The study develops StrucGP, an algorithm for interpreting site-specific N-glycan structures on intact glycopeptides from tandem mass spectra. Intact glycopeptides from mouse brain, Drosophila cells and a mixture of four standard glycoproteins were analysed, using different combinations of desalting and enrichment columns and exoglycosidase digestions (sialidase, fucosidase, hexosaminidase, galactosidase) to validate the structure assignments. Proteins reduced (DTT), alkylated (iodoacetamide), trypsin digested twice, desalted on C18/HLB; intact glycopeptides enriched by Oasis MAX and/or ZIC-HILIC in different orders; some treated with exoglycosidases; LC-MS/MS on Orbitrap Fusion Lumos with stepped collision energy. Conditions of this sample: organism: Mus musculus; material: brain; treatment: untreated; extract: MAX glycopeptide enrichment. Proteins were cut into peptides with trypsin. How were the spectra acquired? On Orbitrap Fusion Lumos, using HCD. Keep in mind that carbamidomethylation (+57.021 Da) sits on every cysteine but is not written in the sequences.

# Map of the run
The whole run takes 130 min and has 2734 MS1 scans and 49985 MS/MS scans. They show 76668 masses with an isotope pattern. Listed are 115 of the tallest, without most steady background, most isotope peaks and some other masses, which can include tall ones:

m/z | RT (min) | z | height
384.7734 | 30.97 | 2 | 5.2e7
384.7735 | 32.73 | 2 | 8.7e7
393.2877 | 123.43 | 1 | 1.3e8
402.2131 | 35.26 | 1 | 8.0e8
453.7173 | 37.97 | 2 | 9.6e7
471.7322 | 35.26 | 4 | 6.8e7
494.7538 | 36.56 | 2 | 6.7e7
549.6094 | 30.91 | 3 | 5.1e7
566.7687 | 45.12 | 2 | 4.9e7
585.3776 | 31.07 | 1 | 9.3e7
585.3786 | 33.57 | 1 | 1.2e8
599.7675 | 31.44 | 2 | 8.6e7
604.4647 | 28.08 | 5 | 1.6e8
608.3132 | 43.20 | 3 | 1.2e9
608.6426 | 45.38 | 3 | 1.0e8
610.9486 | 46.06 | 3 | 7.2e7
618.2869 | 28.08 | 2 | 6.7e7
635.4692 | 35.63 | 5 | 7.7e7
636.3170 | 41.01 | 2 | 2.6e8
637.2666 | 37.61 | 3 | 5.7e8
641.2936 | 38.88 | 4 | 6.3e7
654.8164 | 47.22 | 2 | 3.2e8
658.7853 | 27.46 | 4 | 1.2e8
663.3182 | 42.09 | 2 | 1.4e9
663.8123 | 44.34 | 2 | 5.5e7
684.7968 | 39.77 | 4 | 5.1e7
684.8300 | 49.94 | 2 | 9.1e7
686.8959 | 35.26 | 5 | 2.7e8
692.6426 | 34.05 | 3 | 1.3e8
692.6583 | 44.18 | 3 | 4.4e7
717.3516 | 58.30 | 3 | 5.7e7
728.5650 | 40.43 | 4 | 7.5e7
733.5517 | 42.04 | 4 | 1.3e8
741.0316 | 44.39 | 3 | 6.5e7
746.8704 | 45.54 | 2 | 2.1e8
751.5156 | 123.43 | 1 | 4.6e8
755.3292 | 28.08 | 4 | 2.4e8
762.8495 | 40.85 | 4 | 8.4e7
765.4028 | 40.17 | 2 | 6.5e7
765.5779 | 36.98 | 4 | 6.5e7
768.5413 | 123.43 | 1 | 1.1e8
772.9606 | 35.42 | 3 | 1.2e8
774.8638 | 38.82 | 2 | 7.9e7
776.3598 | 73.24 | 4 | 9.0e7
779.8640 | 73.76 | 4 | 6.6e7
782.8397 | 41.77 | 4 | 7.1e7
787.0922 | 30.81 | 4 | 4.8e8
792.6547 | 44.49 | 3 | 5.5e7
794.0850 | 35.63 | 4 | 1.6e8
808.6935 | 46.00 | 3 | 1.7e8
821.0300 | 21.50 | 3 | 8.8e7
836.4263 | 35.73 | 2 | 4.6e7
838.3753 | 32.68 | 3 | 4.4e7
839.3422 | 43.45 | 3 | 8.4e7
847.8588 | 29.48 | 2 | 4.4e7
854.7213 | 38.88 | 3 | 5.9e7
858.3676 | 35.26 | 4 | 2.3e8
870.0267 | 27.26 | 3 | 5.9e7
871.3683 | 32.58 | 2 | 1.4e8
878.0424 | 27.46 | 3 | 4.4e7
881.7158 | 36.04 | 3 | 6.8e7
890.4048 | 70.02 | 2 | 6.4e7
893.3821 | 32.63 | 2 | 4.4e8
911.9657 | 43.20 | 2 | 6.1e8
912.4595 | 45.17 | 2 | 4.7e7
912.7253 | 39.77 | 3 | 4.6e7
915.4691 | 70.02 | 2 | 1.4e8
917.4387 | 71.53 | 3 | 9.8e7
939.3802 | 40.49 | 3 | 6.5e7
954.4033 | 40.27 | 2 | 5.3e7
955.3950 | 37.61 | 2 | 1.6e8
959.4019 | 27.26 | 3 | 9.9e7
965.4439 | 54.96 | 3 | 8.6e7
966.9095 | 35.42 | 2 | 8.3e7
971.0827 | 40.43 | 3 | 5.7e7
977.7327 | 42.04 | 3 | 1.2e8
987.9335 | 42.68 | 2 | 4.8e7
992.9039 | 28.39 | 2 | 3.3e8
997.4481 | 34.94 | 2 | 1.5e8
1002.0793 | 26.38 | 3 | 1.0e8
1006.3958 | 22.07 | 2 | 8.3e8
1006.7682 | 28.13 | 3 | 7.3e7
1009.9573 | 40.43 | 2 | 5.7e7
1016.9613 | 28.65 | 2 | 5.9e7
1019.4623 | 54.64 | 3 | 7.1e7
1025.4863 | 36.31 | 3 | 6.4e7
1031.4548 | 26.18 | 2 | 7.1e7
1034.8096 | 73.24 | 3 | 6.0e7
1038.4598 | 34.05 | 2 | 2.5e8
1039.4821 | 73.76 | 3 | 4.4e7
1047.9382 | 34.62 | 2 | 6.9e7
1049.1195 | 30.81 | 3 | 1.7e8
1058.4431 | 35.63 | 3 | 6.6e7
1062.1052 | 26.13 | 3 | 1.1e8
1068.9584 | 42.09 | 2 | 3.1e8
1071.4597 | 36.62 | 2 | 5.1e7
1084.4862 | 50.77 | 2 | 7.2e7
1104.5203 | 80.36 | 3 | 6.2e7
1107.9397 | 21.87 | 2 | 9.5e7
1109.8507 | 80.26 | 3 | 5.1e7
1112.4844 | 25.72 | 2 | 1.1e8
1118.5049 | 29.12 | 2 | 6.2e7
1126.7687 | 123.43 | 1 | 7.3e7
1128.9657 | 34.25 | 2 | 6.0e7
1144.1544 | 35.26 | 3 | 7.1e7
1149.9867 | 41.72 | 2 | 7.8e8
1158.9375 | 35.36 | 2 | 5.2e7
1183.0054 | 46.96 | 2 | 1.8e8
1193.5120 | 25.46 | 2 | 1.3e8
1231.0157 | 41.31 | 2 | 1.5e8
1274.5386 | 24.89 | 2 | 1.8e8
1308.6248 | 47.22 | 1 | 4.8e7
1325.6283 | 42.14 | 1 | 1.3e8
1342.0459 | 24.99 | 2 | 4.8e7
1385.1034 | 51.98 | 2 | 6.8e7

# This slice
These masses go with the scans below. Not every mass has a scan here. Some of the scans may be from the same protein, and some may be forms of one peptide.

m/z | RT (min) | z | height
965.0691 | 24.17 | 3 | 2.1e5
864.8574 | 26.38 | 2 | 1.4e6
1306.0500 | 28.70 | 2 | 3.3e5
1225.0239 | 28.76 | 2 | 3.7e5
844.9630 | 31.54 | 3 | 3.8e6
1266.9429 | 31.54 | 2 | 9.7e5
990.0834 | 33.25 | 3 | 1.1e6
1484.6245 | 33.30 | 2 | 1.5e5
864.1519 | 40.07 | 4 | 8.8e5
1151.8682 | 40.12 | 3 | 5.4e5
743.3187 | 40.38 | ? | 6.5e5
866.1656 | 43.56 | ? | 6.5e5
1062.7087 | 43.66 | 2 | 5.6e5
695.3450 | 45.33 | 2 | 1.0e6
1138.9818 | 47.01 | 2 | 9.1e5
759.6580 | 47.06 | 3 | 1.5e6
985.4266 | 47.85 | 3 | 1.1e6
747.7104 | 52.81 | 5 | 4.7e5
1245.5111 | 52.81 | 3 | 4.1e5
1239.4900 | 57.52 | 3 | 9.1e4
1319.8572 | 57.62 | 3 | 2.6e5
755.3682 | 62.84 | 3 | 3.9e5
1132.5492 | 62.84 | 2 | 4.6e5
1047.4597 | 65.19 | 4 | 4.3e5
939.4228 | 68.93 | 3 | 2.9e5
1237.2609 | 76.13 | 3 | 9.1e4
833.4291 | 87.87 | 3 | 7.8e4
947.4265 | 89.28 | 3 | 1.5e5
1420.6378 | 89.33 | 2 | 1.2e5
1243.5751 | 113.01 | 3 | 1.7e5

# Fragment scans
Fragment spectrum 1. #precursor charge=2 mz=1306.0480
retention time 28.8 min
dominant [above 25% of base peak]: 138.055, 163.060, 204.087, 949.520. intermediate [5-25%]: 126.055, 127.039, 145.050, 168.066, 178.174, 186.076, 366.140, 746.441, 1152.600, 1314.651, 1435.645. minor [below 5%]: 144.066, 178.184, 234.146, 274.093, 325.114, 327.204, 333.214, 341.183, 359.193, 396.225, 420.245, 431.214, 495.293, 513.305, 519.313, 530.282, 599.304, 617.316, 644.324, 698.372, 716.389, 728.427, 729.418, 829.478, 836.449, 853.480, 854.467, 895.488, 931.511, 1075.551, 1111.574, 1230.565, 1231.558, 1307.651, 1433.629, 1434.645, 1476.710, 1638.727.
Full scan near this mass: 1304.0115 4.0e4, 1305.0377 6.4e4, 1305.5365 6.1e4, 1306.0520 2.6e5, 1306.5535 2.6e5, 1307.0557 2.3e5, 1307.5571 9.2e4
Best hit: IN(+1864.63)VSVSK
Certainty: fairly high, 90%
Fragment matches: oxonium HexNAc fragment = 138.055 | oxonium HexNAc fragment = 144.066 | oxonium HexNAc-2H2O = 168.066 | oxonium HexNAc-H2O = 186.076 | oxonium HexNAc = 204.087 | y2+ = 234.146 | b3+ = 327.204 | y3+ = 333.214 | oxonium HexHexNAc = 366.140 | b4-H2O+ = 396.225 | y4+ = 420.245 | b5-H2O+ = 495.293 | b5+ = 513.305 | y5+ = 519.313 | Y0+ = 746.441 | Y1+ = 949.520 | Y2+ = 1152.600 | Y3+ = 1314.651 | Y4+ = 1476.710

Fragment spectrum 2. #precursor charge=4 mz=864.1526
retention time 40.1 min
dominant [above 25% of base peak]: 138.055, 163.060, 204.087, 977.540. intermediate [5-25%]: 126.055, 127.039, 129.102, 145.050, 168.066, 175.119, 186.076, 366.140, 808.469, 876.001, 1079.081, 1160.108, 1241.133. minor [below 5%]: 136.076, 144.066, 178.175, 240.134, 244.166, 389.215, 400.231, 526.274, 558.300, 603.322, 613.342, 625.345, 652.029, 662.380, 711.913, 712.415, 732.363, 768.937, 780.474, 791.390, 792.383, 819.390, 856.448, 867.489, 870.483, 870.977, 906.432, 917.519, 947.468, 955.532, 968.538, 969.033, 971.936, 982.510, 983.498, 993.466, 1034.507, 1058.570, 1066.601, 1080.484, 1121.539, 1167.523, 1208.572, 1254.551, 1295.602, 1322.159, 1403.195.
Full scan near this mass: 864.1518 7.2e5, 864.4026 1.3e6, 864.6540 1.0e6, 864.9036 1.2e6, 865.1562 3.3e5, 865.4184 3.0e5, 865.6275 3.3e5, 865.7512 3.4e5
Best hit: LTN(+1702.58)VTRPTGVVTSLHR
Certainty: fairly high, 90%
Fragment matches: oxonium HexNAc fragment = 138.055 | oxonium HexNAc fragment = 144.066 | oxonium HexNAc-2H2O = 168.066 | y1+ = 175.119 | oxonium HexNAc-H2O = 186.076 | oxonium HexNAc = 204.087 | oxonium HexHexNAc = 366.140 | y5+ = 613.342 | Y1+++ = 652.029 | y12++ = 662.380 | y13++ = 711.913 | y6+ = 712.415 | y14++ = 768.937 | Y0++ = 876.001 | Y1++ = 977.540 | y10+ = 1066.601 | Y2++ = 1079.081 | Y3++ = 1160.108 | Y4++ = 1241.133 | Y5++ = 1322.159

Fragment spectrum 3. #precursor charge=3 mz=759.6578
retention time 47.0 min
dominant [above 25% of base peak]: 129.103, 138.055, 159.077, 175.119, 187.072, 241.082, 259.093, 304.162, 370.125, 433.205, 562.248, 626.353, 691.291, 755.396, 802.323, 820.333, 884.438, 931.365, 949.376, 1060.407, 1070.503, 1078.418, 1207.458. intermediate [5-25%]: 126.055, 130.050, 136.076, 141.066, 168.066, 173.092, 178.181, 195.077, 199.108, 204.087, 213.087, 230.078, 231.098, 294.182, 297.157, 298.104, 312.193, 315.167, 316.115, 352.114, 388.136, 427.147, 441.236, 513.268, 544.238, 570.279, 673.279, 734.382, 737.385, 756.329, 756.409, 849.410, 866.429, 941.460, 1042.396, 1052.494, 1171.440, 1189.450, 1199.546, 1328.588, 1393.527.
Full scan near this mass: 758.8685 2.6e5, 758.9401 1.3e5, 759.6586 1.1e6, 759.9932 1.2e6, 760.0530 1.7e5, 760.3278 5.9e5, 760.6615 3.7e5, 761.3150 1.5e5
Best hit: DAKPTLEEGEEEEEEEEER
Certainty: high, 99%
Fragment matches: a2+ = 159.077 | y1+ = 175.119 | b2+ = 187.072 | internal PT = 199.108 | internal EE-CO = 231.098 | internal EE-H2O = 241.082 | internal EE = 259.093 | internal PTL-H2O = 294.182 | b3-H2O+ = 297.157 | internal EEG-H2O = 298.104 | y2+ = 304.162 | internal PTL = 312.193 | b3+ = 315.167 | internal EEG = 316.115 | internal EEE-H2O = 370.125 | internal EEE = 388.136 | y3+ = 433.205 | internal PTLE = 441.236 | b5+ = 513.268 | y4-H2O+ = 544.238 | y4+ = 562.248 | internal PTLEE = 570.279 | b6+ = 626.353 | y5-H2O+ = 673.279 | y5+ = 691.291 | b7-H2O+ = 737.385 | b7+ = 755.396 | y6-H2O+ = 802.323 | y6+ = 820.333 | b8-H2O+ = 866.429 | b8+ = 884.438 | y7-H2O+ = 931.365 | b9+ = 941.460 | y7+ = 949.376 | b10-H2O+ = 1052.494 | y8-H2O+ = 1060.407 | b10+ = 1070.503 | y8+ = 1078.418 | y9-H2O+ = 1189.450 | b11+ = 1199.546 | y9+ = 1207.458 | b12+ = 1328.588 | y11+ = 1393.527

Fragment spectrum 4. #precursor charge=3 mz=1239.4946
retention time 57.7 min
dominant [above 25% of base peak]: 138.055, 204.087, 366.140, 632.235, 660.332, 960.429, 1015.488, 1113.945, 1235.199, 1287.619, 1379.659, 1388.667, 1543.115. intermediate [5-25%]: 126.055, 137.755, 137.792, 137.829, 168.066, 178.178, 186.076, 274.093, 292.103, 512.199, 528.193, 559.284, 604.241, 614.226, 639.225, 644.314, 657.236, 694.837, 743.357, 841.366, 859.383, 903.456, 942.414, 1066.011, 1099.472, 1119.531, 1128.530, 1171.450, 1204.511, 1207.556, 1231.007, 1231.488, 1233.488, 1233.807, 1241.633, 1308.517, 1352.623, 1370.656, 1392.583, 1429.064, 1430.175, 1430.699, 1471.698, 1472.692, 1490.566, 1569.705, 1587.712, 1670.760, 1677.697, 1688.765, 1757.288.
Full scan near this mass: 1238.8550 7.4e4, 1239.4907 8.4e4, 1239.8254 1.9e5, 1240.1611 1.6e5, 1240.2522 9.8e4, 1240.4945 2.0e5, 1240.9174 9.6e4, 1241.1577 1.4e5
Best hit: GAECDVPMNQCIDPSCGGHGSCIDGNCVCAAGYK
Certainty: low, 60%
Fragment matches: a6+ = 604.241 | b6-H2O+ = 614.226 | b6+ = 632.235 | y10+ = 1099.472 | y21++ = 1113.945 | y22++ = 1171.450 | precursor-H2O+++ = 1233.488 | precursor-NH3+++ = 1233.807 | y26++ = 1429.064 | b13+ = 1490.566 | y28++ = 1543.115
Likely also present: SATPATDGSATPATDGSVTPATDGSITPATDGSVTPATDR (3+), giving y5+ = 559.284 | y6+ = 660.332 | b10+ = 859.383 | y9+ = 903.456 | b11+ = 960.429 | y11+ = 1119.531 | y13+ = 1287.619 | y14+ = 1388.667 | b18+ = 1587.712 | b19+ = 1688.765

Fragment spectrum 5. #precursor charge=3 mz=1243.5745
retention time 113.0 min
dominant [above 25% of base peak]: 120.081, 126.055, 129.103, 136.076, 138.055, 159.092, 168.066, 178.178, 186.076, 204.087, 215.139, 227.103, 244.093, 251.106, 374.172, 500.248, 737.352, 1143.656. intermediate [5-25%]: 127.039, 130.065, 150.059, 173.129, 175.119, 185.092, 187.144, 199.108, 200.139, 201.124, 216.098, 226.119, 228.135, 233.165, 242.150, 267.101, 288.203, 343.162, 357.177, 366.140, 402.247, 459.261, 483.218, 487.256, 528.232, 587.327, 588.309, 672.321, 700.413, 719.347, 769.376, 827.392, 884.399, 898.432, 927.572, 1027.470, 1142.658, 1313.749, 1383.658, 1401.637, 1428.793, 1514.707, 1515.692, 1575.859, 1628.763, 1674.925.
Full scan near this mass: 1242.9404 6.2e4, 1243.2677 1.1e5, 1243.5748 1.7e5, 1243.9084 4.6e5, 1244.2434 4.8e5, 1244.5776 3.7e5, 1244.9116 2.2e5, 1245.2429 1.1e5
Best hit: SLGQNPTEAELQDM(+15.99)VGEVDADGSGTIDFPEFLSLM
Certainty: low, 55%
Fragment matches: F immonium = 120.081 | y1+ = 150.059 | a2+ = 173.129 | b2+ = 201.124 | b5-NH3+ = 483.218 | b5+ = 500.248 | b8+ = 827.392 | b9+ = 898.432 | b10+ = 1027.470 | b13+ = 1383.658 | y15+ = 1628.763

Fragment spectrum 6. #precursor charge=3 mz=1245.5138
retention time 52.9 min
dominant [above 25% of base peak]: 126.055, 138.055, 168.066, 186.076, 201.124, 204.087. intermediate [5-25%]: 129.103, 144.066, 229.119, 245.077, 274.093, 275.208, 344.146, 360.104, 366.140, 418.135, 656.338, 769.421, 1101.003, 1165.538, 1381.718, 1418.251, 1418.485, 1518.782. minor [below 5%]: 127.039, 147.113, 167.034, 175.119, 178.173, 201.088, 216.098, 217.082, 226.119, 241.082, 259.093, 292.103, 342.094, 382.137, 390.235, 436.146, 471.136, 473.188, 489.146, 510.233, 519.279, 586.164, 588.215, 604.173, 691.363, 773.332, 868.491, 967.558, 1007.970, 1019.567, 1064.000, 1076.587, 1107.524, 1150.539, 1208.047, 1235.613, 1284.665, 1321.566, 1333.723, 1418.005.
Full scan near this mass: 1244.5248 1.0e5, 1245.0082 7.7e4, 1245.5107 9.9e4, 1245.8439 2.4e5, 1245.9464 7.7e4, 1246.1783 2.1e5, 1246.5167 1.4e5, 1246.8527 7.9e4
Best hit: DLDEDEDEDEDDVGEHEDDHPGMEVVLHEDKK
Certainty: high, 99%
Fragment matches: y1-H2O+ = 129.103 | y1+ = 147.113 | a2+ = 201.124 | b2+ = 229.119 | y2+ = 275.208 | internal DED-H2O = 342.094 | b3+ = 344.146 | internal DED = 360.104 | internal HED = 382.137 | y3+ = 390.235 | b4+ = 473.188 | internal DEDE = 489.146 | internal HEDK = 510.233 | y4+ = 519.279 | b5+ = 588.215 | y5+ = 656.338 | y12++ = 691.363 | y6+ = 769.421 | y7+ = 868.491 | y8+ = 967.558 | y17++ = 1007.970 | y19++ = 1101.003 | y20++ = 1150.539 | y21++ = 1208.047 | y11+ = 1284.665 | y23-NH3++ = 1321.566 | y12+ = 1381.718 | y13+ = 1518.782

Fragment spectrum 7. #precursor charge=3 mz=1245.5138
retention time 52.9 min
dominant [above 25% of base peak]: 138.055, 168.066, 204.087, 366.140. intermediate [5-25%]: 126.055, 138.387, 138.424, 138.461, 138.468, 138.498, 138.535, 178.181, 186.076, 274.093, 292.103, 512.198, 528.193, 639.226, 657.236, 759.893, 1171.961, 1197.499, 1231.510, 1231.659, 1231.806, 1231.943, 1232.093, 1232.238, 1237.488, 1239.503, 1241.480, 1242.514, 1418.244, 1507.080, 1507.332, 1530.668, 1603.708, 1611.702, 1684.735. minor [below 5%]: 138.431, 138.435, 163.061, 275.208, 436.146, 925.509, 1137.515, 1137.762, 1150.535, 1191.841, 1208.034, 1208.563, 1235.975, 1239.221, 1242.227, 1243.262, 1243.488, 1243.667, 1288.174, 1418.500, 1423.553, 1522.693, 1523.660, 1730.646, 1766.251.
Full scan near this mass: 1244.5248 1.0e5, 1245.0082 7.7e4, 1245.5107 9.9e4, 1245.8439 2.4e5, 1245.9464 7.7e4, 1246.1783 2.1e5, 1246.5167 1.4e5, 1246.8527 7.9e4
Same precursor as scan 6 and at about the same time. Shared peaks include that scan's y2+, y20++ and y21++.
Best hit: DLDEDEDEDEDDVGEHEDDHPGMEVVLHEDKK
Certainty: low, 60%
Fragment matches: y2+ = 275.208 | y13++ = 759.893 | y20++ = 1150.535 | y21++ = 1208.034 | precursor-H2O+++ = 1239.503 | b30++ = 1730.646

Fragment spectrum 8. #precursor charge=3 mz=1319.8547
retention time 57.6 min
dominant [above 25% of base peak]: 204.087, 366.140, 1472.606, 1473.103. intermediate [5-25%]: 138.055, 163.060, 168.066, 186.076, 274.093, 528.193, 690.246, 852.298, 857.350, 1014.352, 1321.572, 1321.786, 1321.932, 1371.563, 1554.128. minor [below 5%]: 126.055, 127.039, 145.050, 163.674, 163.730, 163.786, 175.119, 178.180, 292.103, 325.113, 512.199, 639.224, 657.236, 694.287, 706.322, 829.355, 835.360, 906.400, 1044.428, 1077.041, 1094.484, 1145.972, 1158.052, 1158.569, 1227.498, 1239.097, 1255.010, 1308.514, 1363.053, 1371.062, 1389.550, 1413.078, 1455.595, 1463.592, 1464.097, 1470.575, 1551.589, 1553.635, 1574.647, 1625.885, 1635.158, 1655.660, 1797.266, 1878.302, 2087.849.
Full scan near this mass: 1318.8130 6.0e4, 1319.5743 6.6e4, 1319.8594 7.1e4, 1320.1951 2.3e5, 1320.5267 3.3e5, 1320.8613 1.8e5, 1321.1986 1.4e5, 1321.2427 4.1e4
Best hit: CLYGEAYPSCSSGNTSTAEEELCR, glycosylated (about 1216 Da of glycan, composition uncertain)
Certainty: fairly high, 90%
Fragment matches: oxonium HexNAc fragment = 138.055 | oxonium HexNAc-2H2O = 168.066 | y1+ = 175.119 | oxonium HexNAc-H2O = 186.076 | oxonium HexNAc = 204.087 | oxonium HexHexNAc = 366.140 | oxonium Hex2HexNAc = 528.193 | b6+ = 694.287 | y5+ = 706.322 | a7+ = 829.355 | y6+ = 835.360 | b7+ = 857.350 | y7+ = 906.400 | y9+ = 1094.484 | Y0++ = 1371.062 | Y0++ iso1 = 1371.563 | Y1++ = 1472.606

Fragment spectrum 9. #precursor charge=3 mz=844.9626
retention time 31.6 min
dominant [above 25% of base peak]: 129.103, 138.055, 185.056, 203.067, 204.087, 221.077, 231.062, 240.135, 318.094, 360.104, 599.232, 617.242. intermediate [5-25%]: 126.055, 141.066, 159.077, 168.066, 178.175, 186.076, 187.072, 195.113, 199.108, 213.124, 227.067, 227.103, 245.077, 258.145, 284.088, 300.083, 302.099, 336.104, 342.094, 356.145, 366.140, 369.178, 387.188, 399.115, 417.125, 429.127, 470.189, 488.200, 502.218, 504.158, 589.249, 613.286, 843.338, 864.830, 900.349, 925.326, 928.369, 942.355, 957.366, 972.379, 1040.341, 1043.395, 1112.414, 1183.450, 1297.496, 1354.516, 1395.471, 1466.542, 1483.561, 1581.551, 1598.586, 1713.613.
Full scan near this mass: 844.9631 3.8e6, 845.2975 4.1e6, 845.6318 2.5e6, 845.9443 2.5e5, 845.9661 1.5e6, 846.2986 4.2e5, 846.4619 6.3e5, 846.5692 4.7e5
Best hit: DDEKEPEEGEDDRDS(+79.97)ANGEDDS
Certainty: fairly high, 90%
Fragment matches: a2+ = 203.067 | y2+ = 221.077 | b2+ = 231.062 | internal GED-H2O = 284.088 | internal GED = 302.099 | y3-H2O+ = 318.094 | y3+ = 336.104 | b3-H2O+ = 342.094 | internal EPE = 356.145 | b3+ = 360.104 | internal EKE-H2O = 369.178 | internal EKE = 387.188 | internal GEDD = 417.125 | b4-H2O+ = 470.189 | b4+ = 488.200 | internal DEKE = 502.218 | y5-H2O+ = 504.158 | a5+ = 589.249 | b5-H2O+ = 599.232 | b5+ = 617.242 | b7+ = 843.338 | b15-H3PO4++ = 864.830 | b16-H3PO4++ = 900.349 | b17-H3PO4++ = 957.366 | b8+ = 972.379

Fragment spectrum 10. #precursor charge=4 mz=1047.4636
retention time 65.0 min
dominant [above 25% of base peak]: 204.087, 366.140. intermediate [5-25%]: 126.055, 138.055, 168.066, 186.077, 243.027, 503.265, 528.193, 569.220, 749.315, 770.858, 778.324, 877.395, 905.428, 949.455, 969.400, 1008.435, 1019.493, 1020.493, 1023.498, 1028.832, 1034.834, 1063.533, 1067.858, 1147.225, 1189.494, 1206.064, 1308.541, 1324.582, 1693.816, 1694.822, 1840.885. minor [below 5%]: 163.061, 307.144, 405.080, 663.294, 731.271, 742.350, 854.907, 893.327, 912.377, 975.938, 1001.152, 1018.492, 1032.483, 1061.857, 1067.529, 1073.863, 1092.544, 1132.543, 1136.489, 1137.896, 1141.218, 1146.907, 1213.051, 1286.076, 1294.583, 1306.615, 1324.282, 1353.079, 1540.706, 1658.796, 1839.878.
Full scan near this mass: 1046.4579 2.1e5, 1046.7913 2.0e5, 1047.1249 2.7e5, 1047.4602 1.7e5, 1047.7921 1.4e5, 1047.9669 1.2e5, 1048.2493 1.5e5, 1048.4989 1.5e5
Best hit: LLPCLHSACSACLGPATPAAANNSGDGGSAGDGAMVDCPVCK
Certainty: fairly high, 90%
Fragment matches: y2+ = 307.144 | y4+ = 503.265 | y5+ = 663.294 | b13++ = 742.350 | b14++ = 770.858 | y6+ = 778.324 | b16++ = 854.907 | y7+ = 877.395 | b17++ = 905.428 | y8+ = 1008.435 | y10+ = 1136.489 | y25++ = 1189.494 | y12+ = 1308.541 | b14+ = 1540.706

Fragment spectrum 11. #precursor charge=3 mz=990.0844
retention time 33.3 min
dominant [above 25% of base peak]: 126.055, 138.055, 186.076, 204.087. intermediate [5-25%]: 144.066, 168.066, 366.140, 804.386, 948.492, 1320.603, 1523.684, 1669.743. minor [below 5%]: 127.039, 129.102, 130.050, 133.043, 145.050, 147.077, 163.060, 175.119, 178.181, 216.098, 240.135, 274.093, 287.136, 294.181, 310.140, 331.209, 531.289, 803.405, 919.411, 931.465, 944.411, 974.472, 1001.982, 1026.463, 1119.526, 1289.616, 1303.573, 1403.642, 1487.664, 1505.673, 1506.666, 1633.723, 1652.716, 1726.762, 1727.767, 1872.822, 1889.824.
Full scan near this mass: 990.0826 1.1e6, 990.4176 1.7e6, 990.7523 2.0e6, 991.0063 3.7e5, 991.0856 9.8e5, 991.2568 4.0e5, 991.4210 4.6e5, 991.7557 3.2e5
Best hit: NSSIDSGEAEVGR with an N-glycan of about 1648 Da, composition not settled
Certainty: fairly high, 90%
Fragment matches: oxonium HexNAc fragment = 138.055 | oxonium HexNAc fragment = 144.066 | oxonium HexNAc-2H2O = 168.066 | y1+ = 175.119 | oxonium HexNAc-H2O = 186.076 | oxonium HexNAc = 204.087 | y3+ = 331.209 | oxonium HexHexNAc = 366.140 | y5+ = 531.289 | y8+ = 804.386 | y9+ = 919.411 | y11+ = 1119.526 | Y0+ = 1320.603 | Y1+ = 1523.684 | Y1+Fuc+ = 1669.743 | Y2+ = 1726.762 | Y2+ iso1 = 1727.767 | Y2+Fuc+ = 1872.822

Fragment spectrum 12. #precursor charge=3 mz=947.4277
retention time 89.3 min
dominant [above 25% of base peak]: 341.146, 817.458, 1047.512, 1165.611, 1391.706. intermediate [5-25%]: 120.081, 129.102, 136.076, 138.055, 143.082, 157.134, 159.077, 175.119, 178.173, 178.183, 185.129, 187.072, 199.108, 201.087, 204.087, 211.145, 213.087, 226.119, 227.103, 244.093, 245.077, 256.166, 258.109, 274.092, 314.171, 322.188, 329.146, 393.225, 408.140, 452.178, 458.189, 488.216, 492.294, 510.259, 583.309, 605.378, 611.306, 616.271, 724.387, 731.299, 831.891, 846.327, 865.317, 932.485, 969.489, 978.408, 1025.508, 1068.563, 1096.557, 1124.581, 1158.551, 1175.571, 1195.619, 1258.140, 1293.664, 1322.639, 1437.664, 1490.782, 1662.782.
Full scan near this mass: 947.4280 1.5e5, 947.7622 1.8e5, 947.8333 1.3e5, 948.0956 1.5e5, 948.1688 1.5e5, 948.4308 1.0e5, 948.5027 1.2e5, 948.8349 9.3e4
Best hit: DAAAEYDELAEPQDFQDDPDIVAFR
Certainty: high, 98%
Fragment matches: F immonium = 120.081 | Y immonium = 136.076 | internal LA-CO = 157.134 | a2+ = 159.077 | y1+ = 175.119 | internal LA = 185.129 | b2+ = 187.072 | internal EP-CO = 199.108 | internal AE = 201.087 | internal DP = 213.087 | internal PQ = 226.119 | internal EP = 227.103 | internal QD = 244.093 | internal DE = 245.077 | b3+ = 258.109 | internal ELA = 314.171 | y2+ = 322.188 | b4+ = 329.146 | internal PQD = 341.146 | y3+ = 393.225 | internal EYD = 408.140 | b5+ = 458.189 | internal PQDF = 488.216 | y4+ = 492.294 | y5+ = 605.378 | internal PQDFQ = 616.271 | internal PQDFQD = 731.299 | y7+ = 817.458 | y14++ = 831.891 | b8+ = 865.317 | y8+ = 932.485 | b9+ = 978.408 | y9+ = 1047.512 | y10-NH3+ = 1158.551 | y10+ = 1175.571 | y11+ = 1322.639 | y12+ = 1437.664 | y14+ = 1662.782
Likely also present: AALAGGTTMIIDHVVPEPGSSLLTSFEK (3+), giving b2+ = 143.082 | b3+ = 256.166 | y4+ = 510.259 | y5+ = 611.306 | y6+ = 724.387 | y10+ = 1068.563 | y11+ = 1165.611 | y13+ = 1391.706 | y14+ = 1490.782

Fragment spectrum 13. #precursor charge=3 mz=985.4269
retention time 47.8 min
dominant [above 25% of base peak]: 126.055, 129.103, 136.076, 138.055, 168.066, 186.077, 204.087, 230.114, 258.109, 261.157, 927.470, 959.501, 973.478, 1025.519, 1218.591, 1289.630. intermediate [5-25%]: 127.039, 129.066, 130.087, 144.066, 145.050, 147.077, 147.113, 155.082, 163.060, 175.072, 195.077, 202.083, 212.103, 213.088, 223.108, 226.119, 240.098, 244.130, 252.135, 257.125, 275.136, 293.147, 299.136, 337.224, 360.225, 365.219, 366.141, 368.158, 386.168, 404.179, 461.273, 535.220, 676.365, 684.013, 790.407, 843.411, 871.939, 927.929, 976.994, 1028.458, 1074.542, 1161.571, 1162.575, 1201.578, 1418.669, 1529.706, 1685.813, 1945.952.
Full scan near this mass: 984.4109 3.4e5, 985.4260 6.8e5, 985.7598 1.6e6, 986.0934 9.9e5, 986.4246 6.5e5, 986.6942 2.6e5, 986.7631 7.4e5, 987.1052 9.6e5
Best hit: SSTQMNSYSDSGYQEAGSFHNSQTVNK
Certainty: high, 99%
Fragment matches: y1-H2O+ = 129.103 | y1-NH3+ = 130.087 | Y immonium = 136.076 | a2+ = 147.077 | y1+ = 147.113 | b2+ = 175.072 | y2-NH3+ = 244.130 | b3-H2O+ = 258.109 | y2+ = 261.157 | y3+ = 360.225 | b4-H2O+ = 386.168 | b4+ = 404.179 | y4+ = 461.273 | b5+ = 535.220 | y6+ = 676.365 | y7+ = 790.407 | y8+ = 927.470 | y19++ = 1028.458 | y9+ = 1074.542 | y10+ = 1161.571 | y10+ iso1 = 1162.575 | y11+ = 1218.591 | y12+ = 1289.630 | y13+ = 1418.669 | y14-NH3+ = 1529.706

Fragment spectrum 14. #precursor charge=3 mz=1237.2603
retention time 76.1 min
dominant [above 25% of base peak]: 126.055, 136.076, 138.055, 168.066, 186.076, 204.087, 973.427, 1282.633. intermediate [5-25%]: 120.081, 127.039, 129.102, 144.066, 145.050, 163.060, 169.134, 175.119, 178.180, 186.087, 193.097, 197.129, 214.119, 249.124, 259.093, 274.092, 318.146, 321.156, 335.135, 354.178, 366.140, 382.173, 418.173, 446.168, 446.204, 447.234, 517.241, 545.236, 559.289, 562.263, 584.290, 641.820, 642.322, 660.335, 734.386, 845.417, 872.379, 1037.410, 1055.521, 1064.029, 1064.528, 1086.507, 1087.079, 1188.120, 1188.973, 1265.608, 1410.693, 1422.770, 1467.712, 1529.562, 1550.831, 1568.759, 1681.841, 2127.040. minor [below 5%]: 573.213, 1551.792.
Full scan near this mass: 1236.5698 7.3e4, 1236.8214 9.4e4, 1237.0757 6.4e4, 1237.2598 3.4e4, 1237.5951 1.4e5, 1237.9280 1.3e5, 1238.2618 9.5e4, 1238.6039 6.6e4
Best hit: GAGYNVGQSVTFECLPGYQLTGQPVLTCQHGTNR
Certainty: fairly high, 90%
Fragment matches: F immonium = 120.081 | Y immonium = 136.076 | y1+ = 175.119 | b3+ = 186.087 | internal PGY = 318.146 | internal GYN = 335.135 | b5-NH3+ = 446.168 | internal PGYQ = 446.204 | y4+ = 447.234 | b6-NH3+ = 545.236 | internal PGYQL = 559.289 | b6+ = 562.263 | y5+ = 584.290 | y11++ = 641.820 | y11++ iso1 = 642.322 | internal PGYQLT = 660.335 | y7+ = 872.379 | y8+ = 973.427 | y19++ = 1064.029 | y19++ iso1 = 1064.528 | y9+ = 1086.507 | y11-NH3+ = 1265.608 | y11+ = 1282.633 | y12+ = 1410.693 | y13+ = 1467.712 | y14+ = 1568.759 | y15+ = 1681.841 | y19+ = 2127.040

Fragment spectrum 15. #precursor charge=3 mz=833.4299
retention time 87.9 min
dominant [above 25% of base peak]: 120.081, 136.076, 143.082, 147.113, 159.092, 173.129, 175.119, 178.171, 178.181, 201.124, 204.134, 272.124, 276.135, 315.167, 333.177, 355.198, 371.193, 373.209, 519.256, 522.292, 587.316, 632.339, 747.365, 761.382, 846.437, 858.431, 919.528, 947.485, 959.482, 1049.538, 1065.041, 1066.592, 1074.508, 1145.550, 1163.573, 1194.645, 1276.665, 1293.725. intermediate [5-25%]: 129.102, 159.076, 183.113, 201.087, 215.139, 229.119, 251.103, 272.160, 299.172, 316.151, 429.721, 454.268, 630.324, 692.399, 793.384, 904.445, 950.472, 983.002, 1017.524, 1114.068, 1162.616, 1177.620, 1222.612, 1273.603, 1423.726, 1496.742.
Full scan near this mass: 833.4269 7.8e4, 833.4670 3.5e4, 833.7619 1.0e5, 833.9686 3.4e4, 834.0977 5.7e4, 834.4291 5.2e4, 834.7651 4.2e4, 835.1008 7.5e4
Best hit: AAEVYGVRTTDIFQTVDLWEGK
Certainty: high, 99%
Fragment matches: F immonium = 120.081 | y1-H2O+ = 129.102 | Y immonium = 136.076 | b2+ = 143.082 | y1+ = 147.113 | W immonium = 159.092 | internal TV-CO = 173.129 | internal TV-H2O = 183.113 | internal AE = 201.087 | internal TV = 201.124 | y2+ = 204.134 | internal EV = 229.119 | b3+ = 272.124 | internal FQ = 276.135 | y3-H2O+ = 315.167 | y3-NH3+ = 316.151 | y3+ = 333.177 | b4+ = 371.193 | y4+ = 519.256 | b12-NH3++ = 630.324 | y5+ = 632.339 | y6+ = 747.365 | b8+ = 846.437 | b9+ = 947.485 | y17++ = 983.002 | y19++ = 1114.068 | b11-H2O+ = 1145.550 | b11+ = 1163.573 | y10+ = 1222.612 | b12+ = 1276.665 | b13+ = 1423.726

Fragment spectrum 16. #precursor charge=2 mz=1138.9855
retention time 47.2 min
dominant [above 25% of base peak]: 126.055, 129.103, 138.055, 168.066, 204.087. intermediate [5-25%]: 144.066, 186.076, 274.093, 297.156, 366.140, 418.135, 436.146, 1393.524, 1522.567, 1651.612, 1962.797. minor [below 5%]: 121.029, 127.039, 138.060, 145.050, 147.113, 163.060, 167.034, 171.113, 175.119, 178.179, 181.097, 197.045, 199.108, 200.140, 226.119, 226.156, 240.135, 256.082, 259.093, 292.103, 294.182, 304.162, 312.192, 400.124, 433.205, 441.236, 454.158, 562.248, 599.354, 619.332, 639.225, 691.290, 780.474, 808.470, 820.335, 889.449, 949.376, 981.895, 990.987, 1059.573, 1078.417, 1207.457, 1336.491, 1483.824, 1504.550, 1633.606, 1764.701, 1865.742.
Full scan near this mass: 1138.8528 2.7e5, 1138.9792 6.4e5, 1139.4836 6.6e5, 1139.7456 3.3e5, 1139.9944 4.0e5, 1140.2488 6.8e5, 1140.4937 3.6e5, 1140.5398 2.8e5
Same neutral mass as scan 3, at another charge and at about the same time. Recurring here: that scan's y3+, y4+, y5+, y6+, y7+, y8+, y9+ and y11+.
Best hit: DAKPTLEEGEEEEEEEEER
Certainty: high, 99%
Fragment matches: y1+ = 175.119 | b3-H2O+ = 297.156 | y2+ = 304.162 | y3+ = 433.205 | y4+ = 562.248 | y5+ = 691.290 | y6+ = 820.335 | y7+ = 949.376 | y16++ = 981.895 | y8+ = 1078.417 | y9+ = 1207.457 | y11+ = 1393.524 | y12-H2O+ = 1504.550 | y12+ = 1522.567 | y13-H2O+ = 1633.606 | y13+ = 1651.612 | y14+ = 1764.701 | y15+ = 1865.742 | y16+ = 1962.797

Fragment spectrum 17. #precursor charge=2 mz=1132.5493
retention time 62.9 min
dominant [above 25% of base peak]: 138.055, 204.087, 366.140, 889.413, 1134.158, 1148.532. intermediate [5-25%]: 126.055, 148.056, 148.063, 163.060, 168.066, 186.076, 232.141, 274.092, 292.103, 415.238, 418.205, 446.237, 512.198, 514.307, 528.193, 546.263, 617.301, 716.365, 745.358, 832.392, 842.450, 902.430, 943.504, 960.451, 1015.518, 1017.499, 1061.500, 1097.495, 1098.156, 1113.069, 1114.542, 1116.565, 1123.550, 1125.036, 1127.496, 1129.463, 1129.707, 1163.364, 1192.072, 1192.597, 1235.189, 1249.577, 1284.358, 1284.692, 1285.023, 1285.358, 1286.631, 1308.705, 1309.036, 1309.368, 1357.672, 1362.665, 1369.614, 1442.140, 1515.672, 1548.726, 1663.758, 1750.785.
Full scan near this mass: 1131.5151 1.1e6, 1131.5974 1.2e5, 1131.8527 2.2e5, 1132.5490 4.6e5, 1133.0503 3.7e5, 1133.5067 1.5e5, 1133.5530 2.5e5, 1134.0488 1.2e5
Best hit: MVLAVSDGELTSTAGSQAQGEGR
Certainty: high, 99%
Fragment matches: y2+ = 232.141 | b4+ = 415.238 | y4+ = 418.205 | b5+ = 514.307 | y5+ = 546.263 | y6+ = 617.301 | b7+ = 716.365 | y7+ = 745.358 | y8+ = 832.392 | y9+ = 889.413 | b9+ = 902.430 | y10+ = 960.451 | b10+ = 1015.518 | y21++ = 1017.499 | y11+ = 1061.500 | b11+ = 1116.565 | precursor-H2O++ = 1123.550 | y12+ = 1148.532 | y13+ = 1249.577 | b13-H2O+ = 1286.631 | b14-H2O+ = 1357.672 | y14+ = 1362.665 | y16+ = 1548.726 | y17+ = 1663.758 | y18+ = 1750.785

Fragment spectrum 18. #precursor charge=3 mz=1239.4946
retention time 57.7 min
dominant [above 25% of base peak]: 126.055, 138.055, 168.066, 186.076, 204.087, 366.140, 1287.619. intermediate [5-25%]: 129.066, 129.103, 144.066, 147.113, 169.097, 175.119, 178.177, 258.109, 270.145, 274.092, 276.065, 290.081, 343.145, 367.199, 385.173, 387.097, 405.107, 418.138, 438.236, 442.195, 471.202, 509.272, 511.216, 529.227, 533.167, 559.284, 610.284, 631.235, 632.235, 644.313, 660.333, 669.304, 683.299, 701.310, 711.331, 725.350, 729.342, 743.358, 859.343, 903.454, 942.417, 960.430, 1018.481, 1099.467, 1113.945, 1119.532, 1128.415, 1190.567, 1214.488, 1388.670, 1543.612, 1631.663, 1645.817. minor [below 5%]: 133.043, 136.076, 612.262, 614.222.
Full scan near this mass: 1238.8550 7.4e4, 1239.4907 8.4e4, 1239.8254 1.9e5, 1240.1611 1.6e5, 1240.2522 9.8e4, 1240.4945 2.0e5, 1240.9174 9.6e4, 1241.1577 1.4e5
Best hit: GAECDVPMNQCIDPSCGGHGSCIDGNCVCAAGYK
Certainty: fairly high, 90%
Fragment matches: b2+ = 129.066 | y1-H2O+ = 129.103 | C(cam) immonium = 133.043 | Y immonium = 136.076 | y1+ = 147.113 | b3+ = 258.109 | y3+ = 367.199 | b4+ = 418.138 | y4+ = 438.236 | y5+ = 509.272 | b5+ = 533.167 | b6-H2O+ = 614.222 | b6+ = 632.235 | y6+ = 669.304 | y10+ = 1099.467 | y21++ = 1113.945 | y11+ = 1214.488 | y15+ = 1631.663
Likely also present: SATPATDGSATPATDGSVTPATDGSITPATDGSVTPATDR (3+), giving y1+ = 175.119 | y5+ = 559.284 | y6+ = 660.333 | b8+ = 701.310 | y9+ = 903.454 | b11+ = 960.430 | y10+ = 1018.481 | y11+ = 1119.532 | y12+ = 1190.567 | y13+ = 1287.619 | y14+ = 1388.670

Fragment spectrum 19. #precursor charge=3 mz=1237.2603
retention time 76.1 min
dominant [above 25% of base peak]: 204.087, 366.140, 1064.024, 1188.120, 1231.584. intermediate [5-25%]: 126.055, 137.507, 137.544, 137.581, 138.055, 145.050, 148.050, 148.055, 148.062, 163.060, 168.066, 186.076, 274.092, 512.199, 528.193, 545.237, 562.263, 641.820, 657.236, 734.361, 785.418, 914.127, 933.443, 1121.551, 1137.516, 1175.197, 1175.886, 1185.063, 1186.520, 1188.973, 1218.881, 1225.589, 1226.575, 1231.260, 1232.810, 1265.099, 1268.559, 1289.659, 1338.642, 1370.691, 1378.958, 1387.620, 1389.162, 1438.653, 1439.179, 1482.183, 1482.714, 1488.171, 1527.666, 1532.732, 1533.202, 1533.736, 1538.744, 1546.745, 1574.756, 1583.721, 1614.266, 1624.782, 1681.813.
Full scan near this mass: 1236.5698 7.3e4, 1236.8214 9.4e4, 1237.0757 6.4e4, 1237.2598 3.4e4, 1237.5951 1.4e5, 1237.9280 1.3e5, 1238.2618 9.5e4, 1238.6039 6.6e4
Same precursor as scan 14 and at about the same time. Recurring here: scan 14's b6+, y11++ and y19++.
Best hit: GAGYNVGQSVTFECLPGYQLTGQPVLTCQHGTNR
Certainty: fairly high, 90%
Fragment matches: b6-NH3+ = 545.237 | b6+ = 562.263 | y11++ = 641.820 | y13++ = 734.361 | b10+ = 933.443 | y19++ = 1064.024 | precursor-H2O+++ = 1231.260 | precursor-NH3+++ = 1231.584 | y22++ = 1265.099 | y23++ = 1338.642 | y24++ = 1389.162 | y28++ = 1574.756 | b15+ = 1583.721

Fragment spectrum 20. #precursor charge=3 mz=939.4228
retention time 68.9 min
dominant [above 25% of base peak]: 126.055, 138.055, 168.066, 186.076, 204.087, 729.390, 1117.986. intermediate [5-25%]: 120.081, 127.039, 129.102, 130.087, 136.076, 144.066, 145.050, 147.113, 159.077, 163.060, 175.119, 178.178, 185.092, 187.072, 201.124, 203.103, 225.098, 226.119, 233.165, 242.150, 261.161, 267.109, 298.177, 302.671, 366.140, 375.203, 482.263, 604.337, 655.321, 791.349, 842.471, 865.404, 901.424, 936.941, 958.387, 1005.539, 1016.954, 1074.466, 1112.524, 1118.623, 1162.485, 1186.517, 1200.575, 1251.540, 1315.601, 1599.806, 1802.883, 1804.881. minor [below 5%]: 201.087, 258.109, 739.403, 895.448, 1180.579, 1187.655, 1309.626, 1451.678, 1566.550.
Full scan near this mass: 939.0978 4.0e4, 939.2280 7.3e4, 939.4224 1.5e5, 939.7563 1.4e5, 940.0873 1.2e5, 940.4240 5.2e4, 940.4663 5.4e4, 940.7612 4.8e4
Best hit: IFNIDSGNGSIFTSK plus an N-glycan near 1216 Da; its composition is open
Certainty: fairly high, 90%
Fragment matches: F immonium = 120.081 | y1-H2O+ = 129.102 | y1-NH3+ = 130.087 | oxonium HexNAc fragment = 138.055 | oxonium HexNAc fragment = 144.066 | y1+ = 147.113 | oxonium HexNAc-2H2O = 168.066 | oxonium HexNAc-H2O = 186.076 | internal SI = 201.124 | oxonium HexNAc = 204.087 | a2+ = 233.165 | b2+ = 261.161 | y5++ = 298.177 | oxonium HexHexNAc = 366.140 | b3+ = 375.203 | y4+ = 482.263 | y7+ = 739.403 | y11+ = 1112.524 | Y0+ = 1599.806 | Y1+ = 1802.883

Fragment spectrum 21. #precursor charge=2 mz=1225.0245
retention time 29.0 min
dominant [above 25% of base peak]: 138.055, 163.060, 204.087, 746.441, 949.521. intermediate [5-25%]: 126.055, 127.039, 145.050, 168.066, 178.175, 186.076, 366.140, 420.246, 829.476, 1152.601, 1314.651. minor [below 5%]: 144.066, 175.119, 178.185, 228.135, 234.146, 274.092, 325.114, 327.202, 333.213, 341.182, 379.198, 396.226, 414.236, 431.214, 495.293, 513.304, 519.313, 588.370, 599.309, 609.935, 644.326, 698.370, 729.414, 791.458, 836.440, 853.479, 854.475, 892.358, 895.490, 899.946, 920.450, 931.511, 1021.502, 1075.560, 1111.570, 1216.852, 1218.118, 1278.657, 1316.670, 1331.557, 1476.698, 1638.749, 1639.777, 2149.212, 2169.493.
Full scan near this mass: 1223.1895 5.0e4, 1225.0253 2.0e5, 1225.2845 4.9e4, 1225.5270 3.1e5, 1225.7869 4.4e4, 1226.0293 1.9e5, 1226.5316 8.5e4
Best hit: INVSVSK, glycosylated (about 1703 Da of glycan, composition uncertain)
Certainty: fairly high, 90%
Fragment matches: oxonium HexNAc fragment = 138.055 | oxonium HexNAc fragment = 144.066 | oxonium HexNAc-2H2O = 168.066 | oxonium HexNAc-H2O = 186.076 | oxonium HexNAc = 204.087 | b2+ = 228.135 | y2+ = 234.146 | b3+ = 327.202 | y3+ = 333.213 | oxonium HexHexNAc = 366.140 | b4-H2O+ = 396.226 | b4+ = 414.236 | y4+ = 420.246 | b5-H2O+ = 495.293 | b5+ = 513.304 | y5+ = 519.313 | Y0+ = 746.441 | Y1+ = 949.521 | Y2+ = 1152.601 | Y3+ = 1314.651 | Y4+ = 1476.698 | Y5+ = 1638.749

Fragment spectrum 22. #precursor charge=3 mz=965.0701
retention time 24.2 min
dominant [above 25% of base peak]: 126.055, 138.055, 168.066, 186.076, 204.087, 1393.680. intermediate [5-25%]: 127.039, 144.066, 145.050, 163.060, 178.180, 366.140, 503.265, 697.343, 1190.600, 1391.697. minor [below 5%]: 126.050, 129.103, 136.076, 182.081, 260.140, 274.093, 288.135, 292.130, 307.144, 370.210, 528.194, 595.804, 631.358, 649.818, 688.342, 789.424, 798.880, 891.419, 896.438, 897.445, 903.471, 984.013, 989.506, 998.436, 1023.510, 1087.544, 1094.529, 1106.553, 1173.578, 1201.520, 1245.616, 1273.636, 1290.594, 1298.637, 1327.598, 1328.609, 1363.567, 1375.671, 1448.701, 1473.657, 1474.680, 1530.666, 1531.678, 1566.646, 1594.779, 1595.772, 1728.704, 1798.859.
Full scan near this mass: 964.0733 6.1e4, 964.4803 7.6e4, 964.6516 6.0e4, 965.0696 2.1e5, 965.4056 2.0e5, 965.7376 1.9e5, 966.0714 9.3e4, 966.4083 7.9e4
Best hit: TWN(+1702.58)GTKPVCK
Certainty: fairly high, 90%
Fragment matches: y1-H2O+ = 129.103 | oxonium HexNAc fragment = 138.055 | oxonium HexNAc fragment = 144.066 | oxonium HexNAc-2H2O = 168.066 | oxonium HexNAc-H2O = 186.076 | oxonium HexNAc = 204.087 | a2+ = 260.140 | b2+ = 288.135 | y2+ = 307.144 | oxonium HexHexNAc = 366.140 | y4+ = 503.265 | oxonium Hex2HexNAc = 528.194 | Y0++ = 595.804 | y5+ = 631.358 | b6+ = 688.342 | Y1++ = 697.343 | y7+ = 789.424 | Y2++ = 798.880 | y8+ = 903.471 | Y0+ = 1190.600 | Y1+ = 1393.680

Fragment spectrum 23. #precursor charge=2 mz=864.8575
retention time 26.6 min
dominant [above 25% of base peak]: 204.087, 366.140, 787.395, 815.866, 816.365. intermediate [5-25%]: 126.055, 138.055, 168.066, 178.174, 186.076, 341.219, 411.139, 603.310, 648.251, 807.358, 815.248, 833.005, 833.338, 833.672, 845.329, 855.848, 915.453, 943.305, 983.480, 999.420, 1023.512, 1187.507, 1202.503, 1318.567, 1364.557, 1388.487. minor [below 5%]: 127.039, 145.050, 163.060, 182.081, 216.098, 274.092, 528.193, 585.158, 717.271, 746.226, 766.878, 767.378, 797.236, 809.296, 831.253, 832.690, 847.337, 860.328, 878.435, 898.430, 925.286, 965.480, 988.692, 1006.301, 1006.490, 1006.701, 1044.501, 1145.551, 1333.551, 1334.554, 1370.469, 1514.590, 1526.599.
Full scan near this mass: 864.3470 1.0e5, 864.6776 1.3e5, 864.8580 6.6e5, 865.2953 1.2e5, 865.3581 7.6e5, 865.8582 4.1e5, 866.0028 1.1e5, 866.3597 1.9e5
Best hit: S(+79.97)RSPGT(+79.97)PAGEGSGSPPK
Certainty: very low, 35%
Fragment matches: y3+ = 341.219 | b3+ = 411.139 | b6-H3PO4+ = 648.251 | b6+ = 746.226 | precursor-H3PO4++ = 815.866 | precursor-H3PO4++ iso1 = 816.365 | precursor-H2O++ = 855.848 | y11+ = 983.480 | y14+ = 1318.567 | b14-H2O+ = 1370.469 | b14+ = 1388.487

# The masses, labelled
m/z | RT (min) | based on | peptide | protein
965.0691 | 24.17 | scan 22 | TWN(+1702.58)GTKPVCK | Csmd2
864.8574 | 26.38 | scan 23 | S(+79.97)RSPGT(+79.97)PAGEGSGSPPK (only a guess) | Add1, if the peptide is right
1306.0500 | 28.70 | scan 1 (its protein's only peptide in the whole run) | IN(+1864.63)VSVSK | Nalcn (rests on one peptide)
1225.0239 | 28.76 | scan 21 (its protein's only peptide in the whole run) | INVSVSK carrying about 1703 Da of N-glycan of unsettled composition | Nalcn (rests on one peptide)
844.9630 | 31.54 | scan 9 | DDEKEPEEGEDDRDS(+79.97)ANGEDDS | -
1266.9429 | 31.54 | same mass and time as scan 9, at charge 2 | DDEKEPEEGEDDRDS(+79.97)ANGEDDS | -
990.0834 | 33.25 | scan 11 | NSSIDSGEAEVGR, glycosylated (about 1648 Da of glycan, composition uncertain) | Tenm2
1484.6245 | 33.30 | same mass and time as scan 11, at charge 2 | NSSIDSGEAEVGR, glycosylated (about 1648 Da of glycan, composition uncertain) | Tenm2
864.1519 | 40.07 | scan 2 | LTN(+1702.58)VTRPTGVVTSLHR | Tenm2
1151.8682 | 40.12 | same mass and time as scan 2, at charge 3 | LTN(+1702.58)VTRPTGVVTSLHR | Tenm2
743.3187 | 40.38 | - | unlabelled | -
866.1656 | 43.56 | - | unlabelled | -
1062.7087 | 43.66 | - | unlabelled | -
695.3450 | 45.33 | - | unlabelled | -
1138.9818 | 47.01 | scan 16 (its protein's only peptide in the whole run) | DAKPTLEEGEEEEEEEEER | Sowahc (rests on one peptide)
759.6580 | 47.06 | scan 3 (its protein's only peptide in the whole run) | DAKPTLEEGEEEEEEEEER | Sowahc (rests on one peptide)
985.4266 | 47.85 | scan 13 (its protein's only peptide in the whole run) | SSTQMNSYSDSGYQEAGSFHNSQTVNK | Pkp4 (rests on one peptide)
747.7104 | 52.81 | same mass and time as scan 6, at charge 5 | DLDEDEDEDEDDVGEHEDDHPGMEVVLHEDKK | Eftud2
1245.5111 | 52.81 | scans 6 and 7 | DLDEDEDEDEDDVGEHEDDHPGMEVVLHEDKK | Eftud2
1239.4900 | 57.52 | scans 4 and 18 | GAECDVPMNQCIDPSCGGHGSCIDGNCVCAAGYK | Tenm2
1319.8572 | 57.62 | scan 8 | CLYGEAYPSCSSGNTSTAEEELCR, glycosylated (about 1216 Da of glycan, composition uncertain) | Wfs1
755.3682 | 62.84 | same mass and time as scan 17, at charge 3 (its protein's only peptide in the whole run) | MVLAVSDGELTSTAGSQAQGEGR | Rgs14 (rests on one peptide)
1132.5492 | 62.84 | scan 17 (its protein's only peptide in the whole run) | MVLAVSDGELTSTAGSQAQGEGR | Rgs14 (rests on one peptide)
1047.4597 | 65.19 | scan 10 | LLPCLHSACSACLGPATPAAANNSGDGGSAGDGAMVDCPVCK | -
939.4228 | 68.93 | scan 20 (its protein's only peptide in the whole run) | IFNIDSGNGSIFTSK carrying about 1216 Da of N-glycan of unsettled composition | Cdh6 (rests on one peptide)
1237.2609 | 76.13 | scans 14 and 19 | GAGYNVGQSVTFECLPGYQLTGQPVLTCQHGTNR | Csmd2
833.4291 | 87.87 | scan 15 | AAEVYGVRTTDIFQTVDLWEGK | Tagln3
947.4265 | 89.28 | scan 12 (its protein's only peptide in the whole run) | DAAAEYDELAEPQDFQDDPDIVAFR | Dctn4 (rests on one peptide)
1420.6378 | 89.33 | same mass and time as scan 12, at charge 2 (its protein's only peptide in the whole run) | DAAAEYDELAEPQDFQDDPDIVAFR | Dctn4 (rests on one peptide)
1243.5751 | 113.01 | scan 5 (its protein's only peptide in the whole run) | SLGQNPTEAELQDM(+15.99)VGEVDADGSGTIDFPEFLSLM (uncertain) | CCM1, if the peptide is right (rests on one peptide)

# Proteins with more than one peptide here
- Scans 2, 11 and 18: 3 peptides of Teneurin-2 (Tenm2, Q9WTS5). These scans cover residues 443-455, 630-663 and 1700-1715 of its 2764 residues. Scan 4 may belong here too.
- Scans 14, 19 and 22: 2 peptides of CUB and Sushi multiple domains 2 (Csmd2, V9GX34). These scans cover residues 2139-2172 and 3123-3132 of its 3611 residues.